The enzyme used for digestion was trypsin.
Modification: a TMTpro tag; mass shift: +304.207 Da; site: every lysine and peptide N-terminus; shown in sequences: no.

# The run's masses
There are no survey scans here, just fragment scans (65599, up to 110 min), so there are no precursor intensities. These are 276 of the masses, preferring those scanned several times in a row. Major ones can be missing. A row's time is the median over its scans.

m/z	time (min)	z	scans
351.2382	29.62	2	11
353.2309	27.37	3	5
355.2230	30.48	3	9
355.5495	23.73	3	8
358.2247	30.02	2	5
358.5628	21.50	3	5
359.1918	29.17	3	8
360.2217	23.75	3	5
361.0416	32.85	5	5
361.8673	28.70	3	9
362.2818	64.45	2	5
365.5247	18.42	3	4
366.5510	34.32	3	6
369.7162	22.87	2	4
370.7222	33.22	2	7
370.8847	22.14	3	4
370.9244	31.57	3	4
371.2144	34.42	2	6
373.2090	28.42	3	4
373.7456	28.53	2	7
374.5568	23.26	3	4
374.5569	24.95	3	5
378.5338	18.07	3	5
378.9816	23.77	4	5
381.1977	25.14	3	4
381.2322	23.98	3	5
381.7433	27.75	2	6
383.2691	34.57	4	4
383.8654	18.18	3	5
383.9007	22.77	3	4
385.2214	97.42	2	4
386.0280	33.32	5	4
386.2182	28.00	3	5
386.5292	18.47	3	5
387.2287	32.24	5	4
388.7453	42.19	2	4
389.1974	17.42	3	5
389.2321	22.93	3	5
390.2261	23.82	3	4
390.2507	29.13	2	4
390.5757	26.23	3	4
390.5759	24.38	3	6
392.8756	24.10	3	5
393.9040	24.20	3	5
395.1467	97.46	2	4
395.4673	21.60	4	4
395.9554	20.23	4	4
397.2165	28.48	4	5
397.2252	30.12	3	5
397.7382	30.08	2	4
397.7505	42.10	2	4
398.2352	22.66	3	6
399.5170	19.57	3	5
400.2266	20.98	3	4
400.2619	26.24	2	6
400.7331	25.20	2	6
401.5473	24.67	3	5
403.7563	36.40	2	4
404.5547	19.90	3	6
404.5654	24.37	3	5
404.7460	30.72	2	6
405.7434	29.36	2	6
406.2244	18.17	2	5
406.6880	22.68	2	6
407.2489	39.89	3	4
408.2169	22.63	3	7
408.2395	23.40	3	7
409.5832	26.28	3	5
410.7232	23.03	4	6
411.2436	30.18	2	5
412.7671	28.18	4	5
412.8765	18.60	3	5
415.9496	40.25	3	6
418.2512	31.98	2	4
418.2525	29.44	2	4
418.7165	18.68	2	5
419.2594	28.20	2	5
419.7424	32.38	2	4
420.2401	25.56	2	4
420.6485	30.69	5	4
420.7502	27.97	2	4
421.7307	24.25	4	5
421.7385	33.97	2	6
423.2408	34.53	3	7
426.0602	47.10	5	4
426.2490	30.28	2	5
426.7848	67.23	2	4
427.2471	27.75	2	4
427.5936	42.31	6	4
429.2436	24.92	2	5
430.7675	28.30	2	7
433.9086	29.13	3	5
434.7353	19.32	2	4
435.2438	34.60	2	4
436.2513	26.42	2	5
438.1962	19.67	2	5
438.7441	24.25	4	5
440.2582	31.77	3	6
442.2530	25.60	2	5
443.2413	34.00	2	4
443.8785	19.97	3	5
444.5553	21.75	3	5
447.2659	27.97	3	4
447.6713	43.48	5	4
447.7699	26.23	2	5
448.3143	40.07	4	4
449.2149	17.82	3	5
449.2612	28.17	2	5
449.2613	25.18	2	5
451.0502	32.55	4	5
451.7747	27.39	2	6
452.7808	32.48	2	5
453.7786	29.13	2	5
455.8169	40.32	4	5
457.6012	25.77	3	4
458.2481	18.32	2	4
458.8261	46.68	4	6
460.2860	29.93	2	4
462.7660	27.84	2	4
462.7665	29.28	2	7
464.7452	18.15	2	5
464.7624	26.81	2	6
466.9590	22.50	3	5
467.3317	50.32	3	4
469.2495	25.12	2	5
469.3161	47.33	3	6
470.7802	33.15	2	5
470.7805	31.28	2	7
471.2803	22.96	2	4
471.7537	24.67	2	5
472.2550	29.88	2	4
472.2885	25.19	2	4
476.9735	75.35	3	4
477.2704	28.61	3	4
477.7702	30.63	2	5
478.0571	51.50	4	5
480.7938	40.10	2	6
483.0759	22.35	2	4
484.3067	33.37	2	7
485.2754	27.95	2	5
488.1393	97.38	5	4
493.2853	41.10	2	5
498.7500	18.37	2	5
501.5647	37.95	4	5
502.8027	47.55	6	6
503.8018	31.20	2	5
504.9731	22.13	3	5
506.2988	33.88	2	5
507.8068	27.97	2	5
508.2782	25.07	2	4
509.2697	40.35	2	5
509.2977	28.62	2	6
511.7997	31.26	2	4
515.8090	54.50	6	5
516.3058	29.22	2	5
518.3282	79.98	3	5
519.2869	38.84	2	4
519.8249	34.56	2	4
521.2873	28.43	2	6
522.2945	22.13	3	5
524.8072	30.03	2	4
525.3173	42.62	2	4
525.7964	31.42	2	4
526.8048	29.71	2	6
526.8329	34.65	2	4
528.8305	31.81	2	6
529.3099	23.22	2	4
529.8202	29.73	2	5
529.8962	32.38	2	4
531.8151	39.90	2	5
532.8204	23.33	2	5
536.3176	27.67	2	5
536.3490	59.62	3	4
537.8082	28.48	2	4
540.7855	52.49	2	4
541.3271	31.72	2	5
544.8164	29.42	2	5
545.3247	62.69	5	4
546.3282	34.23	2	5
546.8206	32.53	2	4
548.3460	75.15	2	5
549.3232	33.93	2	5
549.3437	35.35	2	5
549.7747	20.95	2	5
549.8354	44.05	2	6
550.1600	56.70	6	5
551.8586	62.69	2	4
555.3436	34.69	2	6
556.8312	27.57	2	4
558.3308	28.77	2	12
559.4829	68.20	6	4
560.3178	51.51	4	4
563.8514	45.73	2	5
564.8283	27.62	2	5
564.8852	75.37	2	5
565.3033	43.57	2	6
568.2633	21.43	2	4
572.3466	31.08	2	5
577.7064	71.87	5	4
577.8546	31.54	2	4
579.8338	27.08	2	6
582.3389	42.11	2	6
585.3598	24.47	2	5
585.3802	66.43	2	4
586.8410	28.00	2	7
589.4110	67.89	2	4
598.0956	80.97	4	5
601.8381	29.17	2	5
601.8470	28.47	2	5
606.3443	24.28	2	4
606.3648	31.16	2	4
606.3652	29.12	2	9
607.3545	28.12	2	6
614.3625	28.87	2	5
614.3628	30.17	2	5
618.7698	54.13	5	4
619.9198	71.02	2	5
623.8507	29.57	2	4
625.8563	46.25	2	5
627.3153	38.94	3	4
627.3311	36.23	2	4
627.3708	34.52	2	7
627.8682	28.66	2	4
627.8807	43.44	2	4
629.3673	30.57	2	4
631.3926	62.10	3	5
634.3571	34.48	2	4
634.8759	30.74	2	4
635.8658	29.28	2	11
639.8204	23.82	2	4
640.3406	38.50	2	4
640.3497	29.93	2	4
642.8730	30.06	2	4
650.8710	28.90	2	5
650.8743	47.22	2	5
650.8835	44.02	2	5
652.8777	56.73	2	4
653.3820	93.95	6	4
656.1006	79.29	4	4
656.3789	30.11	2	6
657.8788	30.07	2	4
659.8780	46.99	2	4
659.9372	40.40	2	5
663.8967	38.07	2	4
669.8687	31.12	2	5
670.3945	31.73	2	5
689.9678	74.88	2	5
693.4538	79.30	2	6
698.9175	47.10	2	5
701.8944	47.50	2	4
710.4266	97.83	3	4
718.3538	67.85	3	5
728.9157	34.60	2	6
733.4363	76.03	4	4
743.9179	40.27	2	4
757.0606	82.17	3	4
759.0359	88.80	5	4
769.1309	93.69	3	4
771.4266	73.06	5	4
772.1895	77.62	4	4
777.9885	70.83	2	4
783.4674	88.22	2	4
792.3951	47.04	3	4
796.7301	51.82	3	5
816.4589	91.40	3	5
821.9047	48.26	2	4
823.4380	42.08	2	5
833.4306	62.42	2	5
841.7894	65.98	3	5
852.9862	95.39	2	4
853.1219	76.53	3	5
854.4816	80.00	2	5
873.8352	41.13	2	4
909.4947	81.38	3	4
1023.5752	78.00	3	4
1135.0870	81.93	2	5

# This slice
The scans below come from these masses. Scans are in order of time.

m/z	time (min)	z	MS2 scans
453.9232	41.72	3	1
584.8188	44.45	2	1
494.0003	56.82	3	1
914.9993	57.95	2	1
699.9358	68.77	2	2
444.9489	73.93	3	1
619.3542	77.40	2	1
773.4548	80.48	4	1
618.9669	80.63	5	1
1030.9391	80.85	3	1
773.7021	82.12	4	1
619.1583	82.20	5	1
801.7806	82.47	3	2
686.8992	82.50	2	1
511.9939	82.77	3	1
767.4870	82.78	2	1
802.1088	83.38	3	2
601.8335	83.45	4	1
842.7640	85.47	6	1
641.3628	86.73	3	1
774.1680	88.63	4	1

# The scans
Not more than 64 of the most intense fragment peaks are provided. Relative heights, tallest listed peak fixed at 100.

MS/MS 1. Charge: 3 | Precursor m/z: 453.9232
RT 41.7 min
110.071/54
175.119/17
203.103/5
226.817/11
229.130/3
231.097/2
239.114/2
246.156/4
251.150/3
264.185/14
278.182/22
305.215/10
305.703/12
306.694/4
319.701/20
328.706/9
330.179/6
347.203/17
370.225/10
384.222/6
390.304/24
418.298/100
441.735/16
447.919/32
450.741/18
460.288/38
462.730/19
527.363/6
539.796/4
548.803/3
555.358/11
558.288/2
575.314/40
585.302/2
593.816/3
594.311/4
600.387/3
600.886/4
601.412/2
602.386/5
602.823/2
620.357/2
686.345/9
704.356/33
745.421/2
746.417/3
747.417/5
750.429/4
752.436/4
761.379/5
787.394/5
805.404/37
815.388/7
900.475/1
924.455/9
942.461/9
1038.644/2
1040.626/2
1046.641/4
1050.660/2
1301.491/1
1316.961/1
Matched peaks: {"110.071": "H immonium", "175.119": "y(1)", "203.103": "TE-CO internal", "229.130": "y(2)-NH3", "231.097": "TE internal", "239.114": "HT internal", "246.156": "y(2)", "278.182": "b(2)^2", "305.215": "intact tag", "319.701": "b(3)-H2O^2", "328.706": "b(3)^2", "330.179": "y(3)-NH3", "347.203": "y(3)", "384.222": "b(4)-H2O^2", "390.304": "a(1)", "418.298": "b(1)", "441.735": "b(5)-H2O^2", "447.919": "precursor-H2O^3", "450.741": "b(5)^2", "460.288": "y(4)", "462.730": "y(8)-H2O^2", "527.363": "a(2)", "548.803": "b(7)-H2O^2", "555.358": "b(2)", "558.288": "y(5)-NH3", "575.314": "y(5)", "686.345": "y(6)-H2O", "704.356": "y(6)", "787.394": "y(7)-H2O", "805.404": "y(7)", "900.475": "b(5)", "924.455": "y(8)-H2O", "942.461": "y(8)"}
Candidate: LHTEDITAR
Assignment confidence: very strong, 99%

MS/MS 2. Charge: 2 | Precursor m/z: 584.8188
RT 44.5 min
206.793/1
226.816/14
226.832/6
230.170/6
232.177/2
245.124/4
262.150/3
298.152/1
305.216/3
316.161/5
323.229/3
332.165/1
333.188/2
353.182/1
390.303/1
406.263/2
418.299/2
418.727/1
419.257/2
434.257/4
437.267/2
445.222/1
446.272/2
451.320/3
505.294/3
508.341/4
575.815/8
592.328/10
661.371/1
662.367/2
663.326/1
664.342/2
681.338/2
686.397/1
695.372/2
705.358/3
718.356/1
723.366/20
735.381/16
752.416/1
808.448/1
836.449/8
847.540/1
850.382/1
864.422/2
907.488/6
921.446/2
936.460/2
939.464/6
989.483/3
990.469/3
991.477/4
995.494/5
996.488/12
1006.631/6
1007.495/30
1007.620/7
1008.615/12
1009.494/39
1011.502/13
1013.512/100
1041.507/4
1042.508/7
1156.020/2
Matched peaks: {"245.124": "y(2)-NH3", "262.150": "y(2)", "305.216": "intact tag", "316.161": "y(3)-NH3", "332.165": "SML internal", "333.188": "y(3)", "406.263": "a(1)", "434.257": "b(1)", "446.272": "y(4)", "505.294": "b(2)", "575.815": "precursor-H2O^2", "592.328": "b(3)", "664.342": "y(6)", "695.372": "a(4)", "705.358": "b(4)-H2O", "718.356": "y(7)-NH3", "723.366": "b(4)", "735.381": "y(7)", "836.449": "b(5)", "907.488": "b(6)"}
Candidate: EASMLASR
Assignment confidence: very strong, 99%

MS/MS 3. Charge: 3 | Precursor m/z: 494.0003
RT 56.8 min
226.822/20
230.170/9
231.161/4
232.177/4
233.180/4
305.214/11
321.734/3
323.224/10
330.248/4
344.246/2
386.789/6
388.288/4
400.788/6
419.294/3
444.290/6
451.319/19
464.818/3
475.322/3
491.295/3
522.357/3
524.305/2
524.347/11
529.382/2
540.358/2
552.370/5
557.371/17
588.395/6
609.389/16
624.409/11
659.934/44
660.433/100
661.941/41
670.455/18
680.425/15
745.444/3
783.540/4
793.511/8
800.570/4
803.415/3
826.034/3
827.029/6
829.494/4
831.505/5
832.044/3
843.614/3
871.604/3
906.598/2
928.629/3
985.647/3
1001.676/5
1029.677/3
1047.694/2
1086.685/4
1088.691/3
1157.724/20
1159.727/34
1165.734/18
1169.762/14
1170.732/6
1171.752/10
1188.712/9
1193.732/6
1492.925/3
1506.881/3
Matched peaks: {"231.161": "b(1)^2", "305.214": "intact tag", "344.246": "b(3)^2", "400.788": "b(4)^2", "451.319": "y(1)", "464.818": "b(6)^2", "552.370": "y(2)", "557.371": "b(2)-NH3", "609.389": "y(3)", "670.455": "b(3)-NH3", "680.425": "y(4)", "783.540": "b(4)-NH3", "793.511": "y(5)", "800.570": "b(4)", "843.614": "a(5)", "871.604": "b(5)", "906.598": "y(6)", "928.629": "b(6)", "1001.676": "y(7)-H2O", "1029.677": "b(7)"}
Candidate: RLILAGTK
Assignment confidence: very strong, 99%

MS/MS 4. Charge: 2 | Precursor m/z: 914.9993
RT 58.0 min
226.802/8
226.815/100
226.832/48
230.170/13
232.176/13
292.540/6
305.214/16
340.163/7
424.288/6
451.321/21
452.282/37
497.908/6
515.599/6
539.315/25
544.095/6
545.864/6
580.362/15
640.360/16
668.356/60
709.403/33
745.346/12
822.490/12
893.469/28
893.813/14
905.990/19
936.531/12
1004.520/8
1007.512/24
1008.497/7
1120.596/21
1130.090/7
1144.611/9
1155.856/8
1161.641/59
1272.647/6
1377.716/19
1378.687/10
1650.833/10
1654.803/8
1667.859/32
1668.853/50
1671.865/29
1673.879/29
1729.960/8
Matched peaks: {"305.214": "intact tag", "340.163": "PQN internal", "424.288": "a(1)", "451.321": "y(1)", "452.282": "b(1)", "539.315": "b(2)", "580.362": "y(2)", "640.360": "a(3)", "668.356": "b(3)", "709.403": "y(3)", "822.490": "y(4)", "893.469": "b(5)", "905.990": "precursor-H2O^2", "936.531": "y(5)", "1007.512": "b(6)", "1120.596": "b(7)", "1144.611": "y(7)-NH3", "1161.641": "y(7)", "1377.716": "y(9)", "1378.687": "b(9)"}
Candidate: FSEPQNIEEK
Assignment confidence: very strong, 99%

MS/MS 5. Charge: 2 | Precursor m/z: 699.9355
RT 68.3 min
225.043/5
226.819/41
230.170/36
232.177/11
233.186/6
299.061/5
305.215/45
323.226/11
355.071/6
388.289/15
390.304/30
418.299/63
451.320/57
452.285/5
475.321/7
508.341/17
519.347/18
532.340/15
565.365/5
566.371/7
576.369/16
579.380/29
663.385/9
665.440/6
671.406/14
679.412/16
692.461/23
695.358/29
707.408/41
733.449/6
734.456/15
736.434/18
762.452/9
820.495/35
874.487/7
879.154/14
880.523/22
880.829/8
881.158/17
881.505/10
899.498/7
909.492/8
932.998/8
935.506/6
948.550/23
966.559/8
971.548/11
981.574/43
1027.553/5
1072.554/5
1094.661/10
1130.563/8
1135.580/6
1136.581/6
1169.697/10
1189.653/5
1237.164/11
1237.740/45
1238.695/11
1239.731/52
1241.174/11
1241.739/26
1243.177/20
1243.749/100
Matched peaks: {"305.215": "intact tag", "390.304": "a(1)", "418.299": "b(1)", "451.320": "y(1)", "519.347": "b(2)", "576.369": "b(3)", "579.380": "y(2)", "692.461": "y(3)", "707.408": "b(4)", "820.495": "b(5)", "880.523": "y(5)", "948.550": "b(6)", "981.574": "y(6)"}
Candidate: ITGMLQK
Assignment confidence: very strong, 99%
Probably mixed in: NIFGYQYTIPTHQGR, 3+, precursor 700.37. Ions: b(2) 532.340, b(3) 679.412, y(6) 695.358, b(4) 736.434, b(5) 899.498, y(8) 909.492, b(6) 1027.553, y(9) 1072.554

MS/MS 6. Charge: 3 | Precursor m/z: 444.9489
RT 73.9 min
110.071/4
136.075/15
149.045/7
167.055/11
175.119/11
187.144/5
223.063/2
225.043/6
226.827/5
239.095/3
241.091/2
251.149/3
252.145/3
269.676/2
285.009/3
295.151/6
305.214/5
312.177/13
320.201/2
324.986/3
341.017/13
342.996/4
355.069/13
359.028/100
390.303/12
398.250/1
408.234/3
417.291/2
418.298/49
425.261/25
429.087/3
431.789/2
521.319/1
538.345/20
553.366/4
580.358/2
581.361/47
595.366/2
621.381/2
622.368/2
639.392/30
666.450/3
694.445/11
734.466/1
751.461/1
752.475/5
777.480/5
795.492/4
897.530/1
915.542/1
Matched peaks: {"110.071": "H immonium", "136.075": "Y immonium", "175.119": "y(1)", "251.149": "IH internal", "269.676": "y(4)^2", "295.151": "y(2)-NH3", "305.214": "intact tag", "312.177": "y(2)", "320.201": "y(5)^2", "390.303": "a(1)", "408.234": "y(3)-NH3", "418.298": "b(1)", "425.261": "y(3)", "521.319": "y(4)-NH3", "538.345": "y(4)", "553.366": "a(2)", "581.361": "b(2)", "621.381": "y(5)-H2O", "622.368": "y(5)-NH3", "639.392": "y(5)", "666.450": "a(3)", "694.445": "b(3)", "734.466": "y(6)-H2O", "752.475": "y(6)", "777.480": "b(4)-H2O", "795.492": "b(4)", "897.530": "y(7)-H2O", "915.542": "y(7)"}
Candidate: IYLTLIHR
Assignment confidence: very strong, 99%

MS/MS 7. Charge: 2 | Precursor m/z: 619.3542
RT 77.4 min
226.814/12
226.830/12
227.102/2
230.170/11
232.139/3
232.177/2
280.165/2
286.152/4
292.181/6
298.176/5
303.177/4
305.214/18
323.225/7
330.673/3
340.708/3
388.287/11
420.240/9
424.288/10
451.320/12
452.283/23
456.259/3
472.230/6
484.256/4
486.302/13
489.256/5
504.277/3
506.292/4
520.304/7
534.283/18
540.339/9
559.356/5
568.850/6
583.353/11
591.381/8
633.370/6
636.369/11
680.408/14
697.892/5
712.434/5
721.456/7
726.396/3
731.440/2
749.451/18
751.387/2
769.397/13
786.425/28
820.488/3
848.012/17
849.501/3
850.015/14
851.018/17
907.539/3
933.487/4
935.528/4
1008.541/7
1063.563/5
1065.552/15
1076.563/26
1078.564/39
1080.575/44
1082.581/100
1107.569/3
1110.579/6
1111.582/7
Matched peaks: {"286.152": "y(2)-NH3", "303.177": "y(2)", "305.214": "intact tag", "424.288": "a(1)", "452.283": "b(1)", "472.230": "y(3)-NH3", "489.256": "y(3)", "636.369": "b(3)", "721.456": "a(4)", "731.440": "b(4)-H2O", "749.451": "b(4)", "769.397": "y(6)-NH3", "786.425": "y(6)", "907.539": "a(5)", "935.528": "b(5)"}
Candidate: FPSLWQR
Assignment confidence: moderate, 80%
Also possible: another sequence or form, very weak, 20%

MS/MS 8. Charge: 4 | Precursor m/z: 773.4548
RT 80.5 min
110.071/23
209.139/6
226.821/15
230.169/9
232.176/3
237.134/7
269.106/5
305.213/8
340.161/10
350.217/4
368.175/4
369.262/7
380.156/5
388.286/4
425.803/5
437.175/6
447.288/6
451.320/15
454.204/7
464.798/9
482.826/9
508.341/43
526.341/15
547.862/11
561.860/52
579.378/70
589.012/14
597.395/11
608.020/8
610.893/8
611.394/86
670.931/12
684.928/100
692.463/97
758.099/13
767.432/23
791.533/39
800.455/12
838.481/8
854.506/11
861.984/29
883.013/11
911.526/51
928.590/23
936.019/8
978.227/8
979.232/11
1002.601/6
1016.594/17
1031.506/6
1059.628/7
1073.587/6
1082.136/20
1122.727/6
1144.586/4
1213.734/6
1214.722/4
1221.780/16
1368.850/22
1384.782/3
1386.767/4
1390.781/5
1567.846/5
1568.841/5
Matched peaks: {"110.071": "H immonium", "209.139": "HV-CO internal", "237.134": "HV internal", "269.106": "MH internal", "305.213": "intact tag", "340.161": "PGGQ internal", "350.217": "HVI internal", "368.175": "MHV internal", "369.262": "b(1)^2", "425.803": "b(2)^2", "451.320": "y(1)", "454.204": "PGGQGG internal", "464.798": "y(6)^2", "482.826": "b(3)^2", "508.341": "y(2)", "526.341": "b(4)^2", "561.860": "b(5)^2", "579.378": "y(3)", "611.394": "b(6)^2", "684.928": "b(7)^2", "692.463": "y(4)", "767.432": "b(17)^3", "791.533": "y(5)", "800.455": "b(18)^3", "854.506": "b(11)^2", "861.984": "y(15)^2", "883.013": "b(12)^2", "911.526": "b(13)^2", "928.590": "y(6)", "1016.594": "b(15)^2", "1059.628": "y(7)", "1221.780": "b(6)", "1368.850": "b(7)"}
Candidate: KLNSAVFPGGQGGPLMHVIAGK
Assignment confidence: very strong, 99%

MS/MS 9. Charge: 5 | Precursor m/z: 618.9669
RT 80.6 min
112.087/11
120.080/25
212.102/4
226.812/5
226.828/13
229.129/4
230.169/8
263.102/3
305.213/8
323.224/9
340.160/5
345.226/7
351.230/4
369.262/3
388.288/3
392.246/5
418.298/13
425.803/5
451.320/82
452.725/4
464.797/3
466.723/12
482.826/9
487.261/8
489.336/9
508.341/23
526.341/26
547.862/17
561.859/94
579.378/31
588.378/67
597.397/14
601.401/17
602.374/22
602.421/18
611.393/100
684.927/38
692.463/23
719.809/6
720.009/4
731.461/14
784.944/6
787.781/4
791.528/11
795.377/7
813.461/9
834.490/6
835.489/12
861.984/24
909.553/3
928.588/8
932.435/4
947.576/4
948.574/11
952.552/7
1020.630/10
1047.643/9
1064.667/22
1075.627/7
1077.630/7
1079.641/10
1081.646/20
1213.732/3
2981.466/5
Same neutral mass as scan 8, at another charge and at about the same time. The peaks in common include scan 8's y(1), y(2), y(3), y(4), y(5), y(6), y(6)^2 and y(15)^2.
Matched peaks: {"120.080": "F immonium", "212.102": "PGG internal", "305.213": "intact tag", "340.160": "PGGQ internal", "369.262": "b(1)^2", "425.803": "b(2)^2", "451.320": "y(1)", "464.797": "y(6)^2", "482.826": "b(3)^2", "508.341": "y(2)", "526.341": "b(4)^2", "561.859": "b(5)^2", "579.378": "y(3)", "611.393": "b(6)^2", "684.927": "b(7)^2", "692.463": "y(4)", "784.944": "y(13)^2", "791.528": "y(5)", "813.461": "y(14)^2", "861.984": "y(15)^2", "928.588": "y(6)"}
Candidate: KLNSAVFPGGQGGPLMHVIAGK
Assignment confidence: very strong, 99%

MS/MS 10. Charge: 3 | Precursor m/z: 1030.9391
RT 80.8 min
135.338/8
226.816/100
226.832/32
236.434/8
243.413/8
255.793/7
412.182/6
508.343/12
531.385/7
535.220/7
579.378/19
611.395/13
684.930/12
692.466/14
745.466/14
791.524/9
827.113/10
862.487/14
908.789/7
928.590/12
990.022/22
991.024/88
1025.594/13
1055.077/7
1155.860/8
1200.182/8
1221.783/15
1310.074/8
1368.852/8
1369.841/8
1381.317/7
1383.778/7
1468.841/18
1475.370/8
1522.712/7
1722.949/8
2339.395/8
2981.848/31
Same neutral mass as scan 9, at another charge and at about the same time. Recurring here: scan 9's b(6)^2, b(7)^2, y(2), y(3), y(4) and y(6).
Matched peaks: {"508.343": "y(2)", "579.378": "y(3)", "611.395": "b(6)^2", "684.930": "b(7)^2", "692.466": "y(4)", "928.590": "y(6)", "1055.077": "y(19)-H2O^2", "1200.182": "b(18)^2", "1221.783": "b(6)", "1368.852": "b(7)"}
Candidate: KLNSAVFPGGQGGPLMHVIAGK
Assignment confidence: strong, 90%

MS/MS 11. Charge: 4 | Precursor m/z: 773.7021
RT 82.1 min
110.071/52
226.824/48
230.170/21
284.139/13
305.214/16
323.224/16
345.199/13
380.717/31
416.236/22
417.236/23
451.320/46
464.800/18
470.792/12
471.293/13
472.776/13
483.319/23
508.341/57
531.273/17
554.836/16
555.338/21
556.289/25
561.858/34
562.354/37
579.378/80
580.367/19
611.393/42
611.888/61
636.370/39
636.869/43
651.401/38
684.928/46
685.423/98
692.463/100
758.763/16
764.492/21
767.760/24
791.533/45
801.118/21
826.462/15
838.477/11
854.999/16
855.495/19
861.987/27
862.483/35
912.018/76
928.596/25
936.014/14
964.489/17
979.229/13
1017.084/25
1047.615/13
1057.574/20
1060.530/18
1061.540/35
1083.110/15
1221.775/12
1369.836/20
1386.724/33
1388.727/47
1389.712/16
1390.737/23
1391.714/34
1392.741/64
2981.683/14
Compared with scan 9, this peptide measures about 0.98 Da heavier. Shared peaks include scan 9's y(1), y(2), y(3), y(4), y(5), y(6), y(6)^2 and y(15)^2. Shifted by that mass, divided by the ion's charge: that scan's b(3)^2 to 483.319, b(5)^2 to 562.354, b(6)^2 to 611.888, b(7)^2 to 685.423.
Matched peaks: {"110.071": "H immonium", "305.214": "intact tag", "451.320": "y(1)", "464.800": "y(6)^2", "483.319": "b(3)^2", "508.341": "y(2)", "562.354": "b(5)^2", "579.378": "y(3)", "611.888": "b(6)^2", "685.423": "b(7)^2", "692.463": "y(4)", "767.760": "b(17)^3", "791.533": "y(5)", "838.477": "b(19)^3", "854.999": "b(11)^2", "855.495": "b(11)^2 M+1", "861.987": "y(15)^2", "862.483": "y(15)^2 M+1", "912.018": "b(13)^2", "928.596": "y(6)", "1017.084": "b(15)^2", "1369.836": "b(7)"}
Candidate: KLN[Deamidated]SAVFPGGQGGPLMHVIAGK
Assignment confidence: strong, 85%
Also possible: KLNSAVFPGGQ[Deamidated]GGPLMHVIAGK, very weak, 10%
Localization is not certain.

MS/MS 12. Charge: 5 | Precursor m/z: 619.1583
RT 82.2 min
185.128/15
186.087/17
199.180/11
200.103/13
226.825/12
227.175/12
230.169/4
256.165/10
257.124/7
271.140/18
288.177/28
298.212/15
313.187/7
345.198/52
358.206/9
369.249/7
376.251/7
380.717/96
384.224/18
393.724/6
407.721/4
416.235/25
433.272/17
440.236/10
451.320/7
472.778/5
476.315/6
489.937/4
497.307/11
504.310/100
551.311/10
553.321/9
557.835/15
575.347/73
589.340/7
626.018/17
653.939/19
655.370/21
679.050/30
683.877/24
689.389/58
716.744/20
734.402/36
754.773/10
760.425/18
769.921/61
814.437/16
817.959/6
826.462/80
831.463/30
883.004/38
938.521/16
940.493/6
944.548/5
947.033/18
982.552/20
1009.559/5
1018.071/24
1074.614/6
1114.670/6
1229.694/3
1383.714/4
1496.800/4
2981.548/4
Matched peaks: {"185.128": "AL internal", "186.087": "AN internal", "199.180": "LL-CO internal", "200.103": "AQ internal", "227.175": "LL internal", "256.165": "AAL internal", "257.124": "AAN internal", "271.140": "AAQ internal", "298.212": "ALL internal", "313.187": "AQI internal", "369.249": "AALL internal", "376.251": "b(1)", "384.224": "LAAQ internal", "433.272": "b(2)", "440.236": "y(3)", "476.315": "a(3)", "489.937": "y(9)^3", "504.310": "b(3)", "551.311": "y(11)^3", "553.321": "y(4)", "557.835": "y(6)^2", "575.347": "b(4)", "655.370": "y(14)^3", "679.050": "y(15)^3", "683.877": "y(8)^2", "689.389": "b(5)", "716.744": "y(16)^3", "734.402": "y(9)^2", "760.425": "b(6)", "769.921": "y(10)^2", "814.437": "b(7)-NH3", "826.462": "y(11)^2", "831.463": "b(7)", "883.004": "y(12)^2", "938.521": "y(13)-NH3^2", "944.548": "b(8)", "947.033": "y(13)^2", "982.552": "y(14)^2", "1009.559": "y(15)-NH3^2", "1018.071": "y(15)^2", "1074.614": "y(16)^2", "1114.670": "y(6)", "1229.694": "y(7)"}
Candidate: AGAANAALLAAQILATHDKELHQR
Assignment confidence: very strong, 99%

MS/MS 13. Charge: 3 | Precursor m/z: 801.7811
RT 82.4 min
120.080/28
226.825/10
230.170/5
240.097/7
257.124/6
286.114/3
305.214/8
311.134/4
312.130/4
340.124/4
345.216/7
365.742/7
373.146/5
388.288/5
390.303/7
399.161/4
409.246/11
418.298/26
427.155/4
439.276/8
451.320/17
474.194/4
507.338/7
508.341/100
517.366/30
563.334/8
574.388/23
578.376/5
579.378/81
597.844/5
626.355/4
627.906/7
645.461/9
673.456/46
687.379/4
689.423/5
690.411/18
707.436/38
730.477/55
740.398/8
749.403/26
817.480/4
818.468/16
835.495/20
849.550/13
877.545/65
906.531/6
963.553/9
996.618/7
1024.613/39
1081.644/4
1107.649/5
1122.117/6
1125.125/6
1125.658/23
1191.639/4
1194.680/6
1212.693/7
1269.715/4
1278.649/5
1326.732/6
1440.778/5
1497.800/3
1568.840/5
Matched peaks: {"120.080": "F immonium", "257.124": "QQ internal", "286.114": "GGNG internal", "305.214": "intact tag", "390.303": "a(1)", "418.298": "b(1)", "451.320": "y(1)", "508.341": "y(2)", "517.366": "b(2)", "574.388": "b(3)", "579.378": "y(3)", "645.461": "a(4)", "673.456": "b(4)", "689.423": "y(4)-H2O", "690.411": "y(4)-NH3", "707.436": "y(4)", "730.477": "b(5)", "818.468": "y(5)-NH3", "835.495": "y(5)", "849.550": "a(6)", "877.545": "b(6)", "906.531": "y(6)", "963.553": "y(7)", "996.618": "a(7)", "1024.613": "b(7)", "1107.649": "b(8)-H2O", "1125.658": "b(8)", "1191.639": "y(10)", "1194.680": "b(9)-H2O", "1212.693": "b(9)", "1269.715": "b(10)", "1326.732": "b(11)", "1440.778": "b(12)", "1497.800": "b(13)", "1568.840": "b(14)"}
Candidate: LVGVGFFTSGGNGAQQAGK
Assignment confidence: very strong, 99%

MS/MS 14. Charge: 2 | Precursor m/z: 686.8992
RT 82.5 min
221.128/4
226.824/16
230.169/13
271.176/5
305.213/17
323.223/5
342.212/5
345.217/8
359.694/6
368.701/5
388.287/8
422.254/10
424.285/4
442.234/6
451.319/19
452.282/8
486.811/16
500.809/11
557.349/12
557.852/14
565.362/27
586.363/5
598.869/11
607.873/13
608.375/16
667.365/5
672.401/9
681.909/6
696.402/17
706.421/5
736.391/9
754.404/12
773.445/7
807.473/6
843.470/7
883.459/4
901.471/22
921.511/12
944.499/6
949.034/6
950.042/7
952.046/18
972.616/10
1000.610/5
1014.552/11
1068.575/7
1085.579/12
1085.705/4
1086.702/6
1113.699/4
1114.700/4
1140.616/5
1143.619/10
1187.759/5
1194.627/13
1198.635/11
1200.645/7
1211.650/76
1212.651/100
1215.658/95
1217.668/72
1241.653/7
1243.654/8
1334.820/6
Matched peaks: {"271.176": "y(2)-NH3", "305.213": "intact tag", "342.212": "y(3)-NH3", "424.285": "a(1)", "452.282": "b(1)", "667.365": "b(3)", "706.421": "y(6)", "736.391": "b(4)-H2O", "754.404": "b(4)", "807.473": "y(7)", "883.459": "b(5)-H2O", "901.471": "b(5)", "921.511": "y(8)", "1014.552": "b(6)", "1068.575": "b(7)-NH3", "1085.579": "b(7)"}
Candidate: FNTSFLALR
Assignment confidence: strong, 90%

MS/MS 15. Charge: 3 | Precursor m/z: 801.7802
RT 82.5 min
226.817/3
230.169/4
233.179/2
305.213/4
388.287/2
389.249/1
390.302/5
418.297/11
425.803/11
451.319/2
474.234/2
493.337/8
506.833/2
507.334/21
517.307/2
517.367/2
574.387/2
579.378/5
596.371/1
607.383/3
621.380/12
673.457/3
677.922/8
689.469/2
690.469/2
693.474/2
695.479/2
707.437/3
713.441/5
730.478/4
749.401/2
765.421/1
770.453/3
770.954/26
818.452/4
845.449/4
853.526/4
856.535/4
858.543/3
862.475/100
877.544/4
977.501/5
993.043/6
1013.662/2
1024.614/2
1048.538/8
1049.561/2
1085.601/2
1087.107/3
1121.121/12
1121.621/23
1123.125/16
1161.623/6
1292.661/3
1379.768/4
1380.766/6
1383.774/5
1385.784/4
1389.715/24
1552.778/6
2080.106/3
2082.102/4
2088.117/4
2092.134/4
Same precursor as scan 13 and at about the same time. The peaks in common include scan 13's b(3), b(4), b(5), b(6), b(7), y(1), y(3) and y(4).
Matched peaks: {"305.213": "intact tag", "390.302": "a(1)", "418.297": "b(1)", "451.319": "y(1)", "517.367": "b(2)", "574.387": "b(3)", "579.378": "y(3)", "673.457": "b(4)", "707.437": "y(4)", "730.478": "b(5)", "877.544": "b(6)", "1024.614": "b(7)"}
Candidate: LVGVGFFTSGGNGAQQAGK
Assignment confidence: strong, 90%
Probably mixed in: IKYPMLADPTFQLTR, 3+, precursor 801.46. Ions: y(3) 389.249, y(4) 517.307, y(6) 765.421, y(7) 862.475, y(8) 977.501, b(3) 1013.662, y(9) 1048.538, y(10) 1161.623, y(11) 1292.661, y(12) 1389.715, y(13) 1552.778

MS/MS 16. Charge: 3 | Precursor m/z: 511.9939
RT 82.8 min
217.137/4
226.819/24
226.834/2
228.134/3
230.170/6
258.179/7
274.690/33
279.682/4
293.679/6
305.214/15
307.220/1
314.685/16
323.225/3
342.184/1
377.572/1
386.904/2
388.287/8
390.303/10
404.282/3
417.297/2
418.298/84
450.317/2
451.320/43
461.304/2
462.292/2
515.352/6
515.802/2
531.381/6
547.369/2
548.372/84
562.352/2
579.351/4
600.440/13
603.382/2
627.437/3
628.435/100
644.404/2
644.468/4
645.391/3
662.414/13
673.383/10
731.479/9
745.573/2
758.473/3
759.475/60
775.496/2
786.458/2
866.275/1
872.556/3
Matched peaks: {"228.134": "IN internal", "274.690": "y(2)^2", "305.214": "intact tag", "342.184": "PLM internal", "390.303": "a(1)", "418.298": "b(1)", "451.320": "y(1)", "515.352": "b(2)", "548.372": "y(2)", "600.440": "a(3)", "628.435": "b(3)", "644.404": "y(3)-H2O", "645.391": "y(3)-NH3", "662.414": "y(3)", "731.479": "a(4)", "758.473": "y(4)-NH3", "759.475": "b(4)", "775.496": "y(4)", "872.556": "b(5)"}
Candidate: LPLMINPK
Assignment confidence: very strong, 99%

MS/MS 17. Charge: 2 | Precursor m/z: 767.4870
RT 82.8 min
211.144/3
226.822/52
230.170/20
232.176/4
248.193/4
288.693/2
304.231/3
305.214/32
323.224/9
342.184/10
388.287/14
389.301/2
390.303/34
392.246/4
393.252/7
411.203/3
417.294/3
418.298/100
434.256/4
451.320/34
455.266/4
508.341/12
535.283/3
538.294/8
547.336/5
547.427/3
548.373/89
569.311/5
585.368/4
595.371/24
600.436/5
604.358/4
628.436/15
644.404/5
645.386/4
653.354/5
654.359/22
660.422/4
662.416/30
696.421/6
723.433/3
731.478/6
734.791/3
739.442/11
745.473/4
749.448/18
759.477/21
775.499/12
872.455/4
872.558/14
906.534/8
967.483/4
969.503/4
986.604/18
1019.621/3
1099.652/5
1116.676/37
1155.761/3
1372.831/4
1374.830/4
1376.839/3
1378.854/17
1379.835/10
Same neutral mass as scan 16, at another charge and at about the same time. The peaks in common include scan 16's b(1), b(3), b(4), b(5), y(1), y(2), y(3) and y(4).
Matched peaks: {"211.144": "PL internal", "305.214": "intact tag", "342.184": "PLM internal", "390.303": "a(1)", "418.298": "b(1)", "451.320": "y(1)", "455.266": "PLMI internal", "548.373": "y(2)", "569.311": "PLMIN internal", "600.436": "a(3)", "628.436": "b(3)", "644.404": "y(3)-H2O", "645.386": "y(3)-NH3", "662.416": "y(3)", "731.478": "a(4)", "759.477": "b(4)", "775.499": "y(4)", "872.558": "b(5)", "906.534": "y(5)", "986.604": "b(6)", "1019.621": "y(6)", "1099.652": "y(7)-NH3", "1116.676": "y(7)"}
Candidate: LPLMINPK
Assignment confidence: very strong, 99%

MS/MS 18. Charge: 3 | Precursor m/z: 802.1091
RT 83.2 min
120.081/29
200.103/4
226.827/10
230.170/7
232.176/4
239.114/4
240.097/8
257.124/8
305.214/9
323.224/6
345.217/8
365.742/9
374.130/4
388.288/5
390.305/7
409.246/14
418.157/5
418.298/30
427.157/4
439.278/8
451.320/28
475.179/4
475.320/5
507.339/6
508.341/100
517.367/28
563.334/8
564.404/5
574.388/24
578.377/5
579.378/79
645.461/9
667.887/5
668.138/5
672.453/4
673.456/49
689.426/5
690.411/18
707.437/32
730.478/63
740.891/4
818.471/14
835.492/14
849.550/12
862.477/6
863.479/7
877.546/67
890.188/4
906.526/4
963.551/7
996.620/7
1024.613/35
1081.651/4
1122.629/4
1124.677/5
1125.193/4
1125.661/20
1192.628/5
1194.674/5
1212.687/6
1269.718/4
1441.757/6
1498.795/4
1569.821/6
Relative to scan 13, the neutral mass is about 0.98 Da heavier. The peaks in common include that scan's b(10), y(1), y(2), y(3), y(4), y(5), y(6) and y(7). Moved by the same mass: scan 13's b(12) to 1441.757, b(13) to 1498.795, b(14) to 1569.821, y(10) to 1192.628.
Matched peaks: {"120.081": "F immonium", "200.103": "AQ internal", "257.124": "QQ internal", "305.214": "intact tag", "390.305": "a(1)", "418.298": "b(1)", "451.320": "y(1)", "508.341": "y(2)", "517.367": "b(2)", "574.388": "b(3)", "579.378": "y(3)", "645.461": "a(4)", "673.456": "b(4)", "689.426": "y(4)-H2O", "690.411": "y(4)-NH3", "707.437": "y(4)", "730.478": "b(5)", "818.471": "y(5)-NH3", "835.492": "y(5)", "849.550": "a(6)", "877.546": "b(6)", "906.526": "y(6)", "963.551": "y(7)", "996.620": "a(7)", "1024.613": "b(7)", "1125.661": "b(8)", "1192.628": "y(10)", "1194.674": "b(9)-H2O", "1212.687": "b(9)", "1269.718": "b(10)", "1441.757": "b(12)", "1498.795": "b(13)", "1569.821": "b(14)"}
Candidate: LVGVGFFTSGGN[Deamidated]GAQQAGK
Assignment confidence: strong, 95%

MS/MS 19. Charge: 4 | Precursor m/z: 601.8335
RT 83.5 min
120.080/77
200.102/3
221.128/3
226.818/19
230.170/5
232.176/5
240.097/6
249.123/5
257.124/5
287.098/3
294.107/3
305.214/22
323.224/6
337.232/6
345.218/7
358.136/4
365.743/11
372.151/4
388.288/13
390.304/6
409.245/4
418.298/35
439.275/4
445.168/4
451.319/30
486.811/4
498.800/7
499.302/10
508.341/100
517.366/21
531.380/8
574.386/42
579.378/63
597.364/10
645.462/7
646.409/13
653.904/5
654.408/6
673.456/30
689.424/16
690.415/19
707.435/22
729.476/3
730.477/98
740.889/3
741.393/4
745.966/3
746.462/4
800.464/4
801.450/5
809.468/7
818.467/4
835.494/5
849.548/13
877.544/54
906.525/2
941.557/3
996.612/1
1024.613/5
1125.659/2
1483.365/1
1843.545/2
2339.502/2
Same neutral mass as scan 18, in a different charge state and at about the same time. The peaks in common include that scan's b(7), b(8), y(1), y(2), y(3), y(4), y(5) and y(6).
Matched peaks: {"120.080": "F immonium", "200.102": "AQ internal", "221.128": "FT-CO internal", "249.123": "FT internal", "257.124": "QQ internal", "287.098": "GGN[Deamidated]G internal", "305.214": "intact tag", "372.151": "N[Deamidated]GAQ internal", "390.304": "a(1)", "418.298": "b(1)", "451.319": "y(1)", "508.341": "y(2)", "517.366": "b(2)", "574.386": "b(3)", "579.378": "y(3)", "645.462": "a(4)", "673.456": "b(4)", "689.424": "y(4)-H2O", "690.415": "y(4)-NH3", "707.435": "y(4)", "730.477": "b(5)", "818.467": "y(5)-NH3", "835.494": "y(5)", "849.548": "a(6)", "877.544": "b(6)", "906.525": "y(6)", "996.612": "a(7)", "1024.613": "b(7)", "1125.659": "b(8)"}
Candidate: LVGVGFFTSGGN[Deamidated]GAQQAGK
Assignment confidence: strong, 90%

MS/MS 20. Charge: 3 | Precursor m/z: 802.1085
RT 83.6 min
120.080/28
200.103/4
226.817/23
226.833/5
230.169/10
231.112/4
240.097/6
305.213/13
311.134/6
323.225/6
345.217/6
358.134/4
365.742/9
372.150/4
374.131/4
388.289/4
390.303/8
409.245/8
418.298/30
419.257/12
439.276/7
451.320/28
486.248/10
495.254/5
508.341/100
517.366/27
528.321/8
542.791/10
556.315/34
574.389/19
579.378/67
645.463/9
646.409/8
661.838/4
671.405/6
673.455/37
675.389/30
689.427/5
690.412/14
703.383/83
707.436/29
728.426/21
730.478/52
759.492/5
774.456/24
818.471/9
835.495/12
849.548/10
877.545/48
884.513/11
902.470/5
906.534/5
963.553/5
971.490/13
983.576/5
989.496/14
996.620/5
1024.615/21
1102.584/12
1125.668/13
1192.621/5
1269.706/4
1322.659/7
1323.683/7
Same neutral mass as scan 19, in a different charge state and at about the same time. Shared peaks include that scan's b(7), b(8), y(1), y(2), y(3), y(4), y(5) and y(6).
Matched peaks: {"120.080": "F immonium", "200.103": "AQ internal", "305.213": "intact tag", "372.150": "N[Deamidated]GAQ internal", "390.303": "a(1)", "418.298": "b(1)", "451.320": "y(1)", "508.341": "y(2)", "517.366": "b(2)", "574.389": "b(3)", "579.378": "y(3)", "645.463": "a(4)", "673.455": "b(4)", "689.427": "y(4)-H2O", "690.412": "y(4)-NH3", "707.436": "y(4)", "730.478": "b(5)", "818.471": "y(5)-NH3", "835.495": "y(5)", "849.548": "a(6)", "877.545": "b(6)", "906.534": "y(6)", "963.553": "y(7)", "996.620": "a(7)", "1024.615": "b(7)", "1125.668": "b(8)", "1192.621": "y(10)", "1269.706": "b(10)"}
Candidate: LVGVGFFTSGGN[Deamidated]GAQQAGK
Assignment confidence: strong, 95%

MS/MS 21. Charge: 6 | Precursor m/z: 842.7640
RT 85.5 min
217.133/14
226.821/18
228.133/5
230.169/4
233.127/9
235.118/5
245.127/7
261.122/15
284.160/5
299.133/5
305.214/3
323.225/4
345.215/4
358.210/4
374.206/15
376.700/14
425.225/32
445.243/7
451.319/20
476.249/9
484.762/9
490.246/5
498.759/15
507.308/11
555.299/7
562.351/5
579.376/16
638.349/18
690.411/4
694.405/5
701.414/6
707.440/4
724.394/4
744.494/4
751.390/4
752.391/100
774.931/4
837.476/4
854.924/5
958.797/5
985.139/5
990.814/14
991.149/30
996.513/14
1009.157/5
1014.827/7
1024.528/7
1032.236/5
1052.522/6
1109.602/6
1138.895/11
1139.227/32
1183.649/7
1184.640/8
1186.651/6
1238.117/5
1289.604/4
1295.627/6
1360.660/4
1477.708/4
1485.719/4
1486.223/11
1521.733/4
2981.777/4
Matched peaks: {"305.214": "intact tag", "358.210": "PFL internal", "374.206": "LPY internal", "445.243": "PYLA internal", "451.319": "y(1)", "507.308": "b(2)", "562.351": "y(2)-NH3", "579.376": "y(2)", "638.349": "b(3)", "690.411": "y(3)-NH3", "707.440": "y(3)", "724.394": "a(4)", "752.391": "b(4)", "990.814": "y(22)^3", "991.149": "y(22)^3 M+1", "996.513": "b(6)", "1109.602": "b(7)", "1138.895": "y(26)^3", "1139.227": "y(26)^3 M+1", "1485.719": "y(22)^2", "1486.223": "y(22)^2 M+1"}
Candidate: TTMNPFLVQSTLPYLAPHFDQIANHHYRPAFDEGMQQK
Assignment confidence: strong, 90%

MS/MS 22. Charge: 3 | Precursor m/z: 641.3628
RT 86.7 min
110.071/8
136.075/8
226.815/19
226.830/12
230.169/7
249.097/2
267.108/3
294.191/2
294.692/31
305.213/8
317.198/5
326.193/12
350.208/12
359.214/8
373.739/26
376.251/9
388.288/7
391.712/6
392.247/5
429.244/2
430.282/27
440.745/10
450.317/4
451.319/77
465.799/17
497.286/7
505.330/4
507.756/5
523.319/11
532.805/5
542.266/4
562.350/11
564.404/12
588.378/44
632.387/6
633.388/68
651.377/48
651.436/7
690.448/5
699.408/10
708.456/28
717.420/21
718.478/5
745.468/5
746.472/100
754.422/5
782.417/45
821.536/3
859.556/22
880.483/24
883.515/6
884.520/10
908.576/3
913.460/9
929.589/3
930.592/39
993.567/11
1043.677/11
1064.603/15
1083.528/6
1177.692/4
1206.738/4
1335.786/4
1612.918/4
Matched peaks: {"305.213": "intact tag", "376.251": "b(1)", "451.319": "y(1)", "523.319": "b(2)", "564.404": "y(2)", "651.377": "b(3)", "651.436": "y(3)", "690.448": "y(4)-H2O", "708.456": "y(4)", "754.422": "a(4)", "782.417": "b(4)", "821.536": "y(5)", "908.576": "y(6)", "913.460": "b(5)", "1083.528": "b(7)-H2O"}
Candidate: AFQMMTSLGSLK
Assignment confidence: very strong, 99%

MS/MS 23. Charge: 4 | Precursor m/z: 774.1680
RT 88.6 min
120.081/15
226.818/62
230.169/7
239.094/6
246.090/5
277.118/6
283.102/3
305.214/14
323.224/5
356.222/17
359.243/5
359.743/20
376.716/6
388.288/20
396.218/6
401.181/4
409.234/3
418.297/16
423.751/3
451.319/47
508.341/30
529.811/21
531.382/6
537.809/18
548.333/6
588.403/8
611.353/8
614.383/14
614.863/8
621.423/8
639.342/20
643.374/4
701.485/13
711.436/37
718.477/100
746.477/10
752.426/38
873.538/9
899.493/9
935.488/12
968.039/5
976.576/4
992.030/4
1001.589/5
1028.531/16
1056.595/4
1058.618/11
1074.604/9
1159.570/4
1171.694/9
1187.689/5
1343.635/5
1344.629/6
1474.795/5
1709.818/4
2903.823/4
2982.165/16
Matched peaks: {"120.081": "F immonium", "305.214": "intact tag", "356.222": "y(3)^2", "401.181": "TGQN internal", "451.319": "y(1)", "611.353": "a(3)", "614.383": "y(2)", "639.342": "b(3)", "711.436": "y(3)", "752.426": "b(4)", "899.493": "b(5)", "935.488": "b(10)^2", "968.039": "y(11)^2", "992.030": "b(11)^2", "1028.531": "b(6)", "1159.570": "b(7)"}
Candidate: YGNLFEMYDKITGQNPYK
Assignment confidence: very strong, 99%

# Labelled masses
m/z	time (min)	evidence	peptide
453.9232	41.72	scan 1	LHTEDITAR
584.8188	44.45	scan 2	EASMLASR
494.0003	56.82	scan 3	RLILAGTK
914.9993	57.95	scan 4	FSEPQNIEEK
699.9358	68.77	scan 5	ITGMLQK
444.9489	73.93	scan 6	IYLTLIHR
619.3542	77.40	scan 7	FPSLWQR (uncertain)
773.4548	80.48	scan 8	KLNSAVFPGGQGGPLMHVIAGK
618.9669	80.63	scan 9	KLNSAVFPGGQGGPLMHVIAGK
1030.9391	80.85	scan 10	KLNSAVFPGGQGGPLMHVIAGK
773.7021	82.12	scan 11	KLN[Deamidated]SAVFPGGQGGPLMHVIAGK (site uncertain)
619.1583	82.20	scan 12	AGAANAALLAAQILATHDKELHQR
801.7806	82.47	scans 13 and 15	LVGVGFFTSGGNGAQQAGK
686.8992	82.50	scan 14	FNTSFLALR
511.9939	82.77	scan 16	LPLMINPK
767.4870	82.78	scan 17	LPLMINPK
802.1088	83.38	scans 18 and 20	LVGVGFFTSGGN[Deamidated]GAQQAGK
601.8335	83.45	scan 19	LVGVGFFTSGGN[Deamidated]GAQQAGK
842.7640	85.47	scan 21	TTMNPFLVQSTLPYLAPHFDQIANHHYRPAFDEGMQQK
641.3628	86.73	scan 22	AFQMMTSLGSLK
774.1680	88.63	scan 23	YGNLFEMYDKITGQNPYK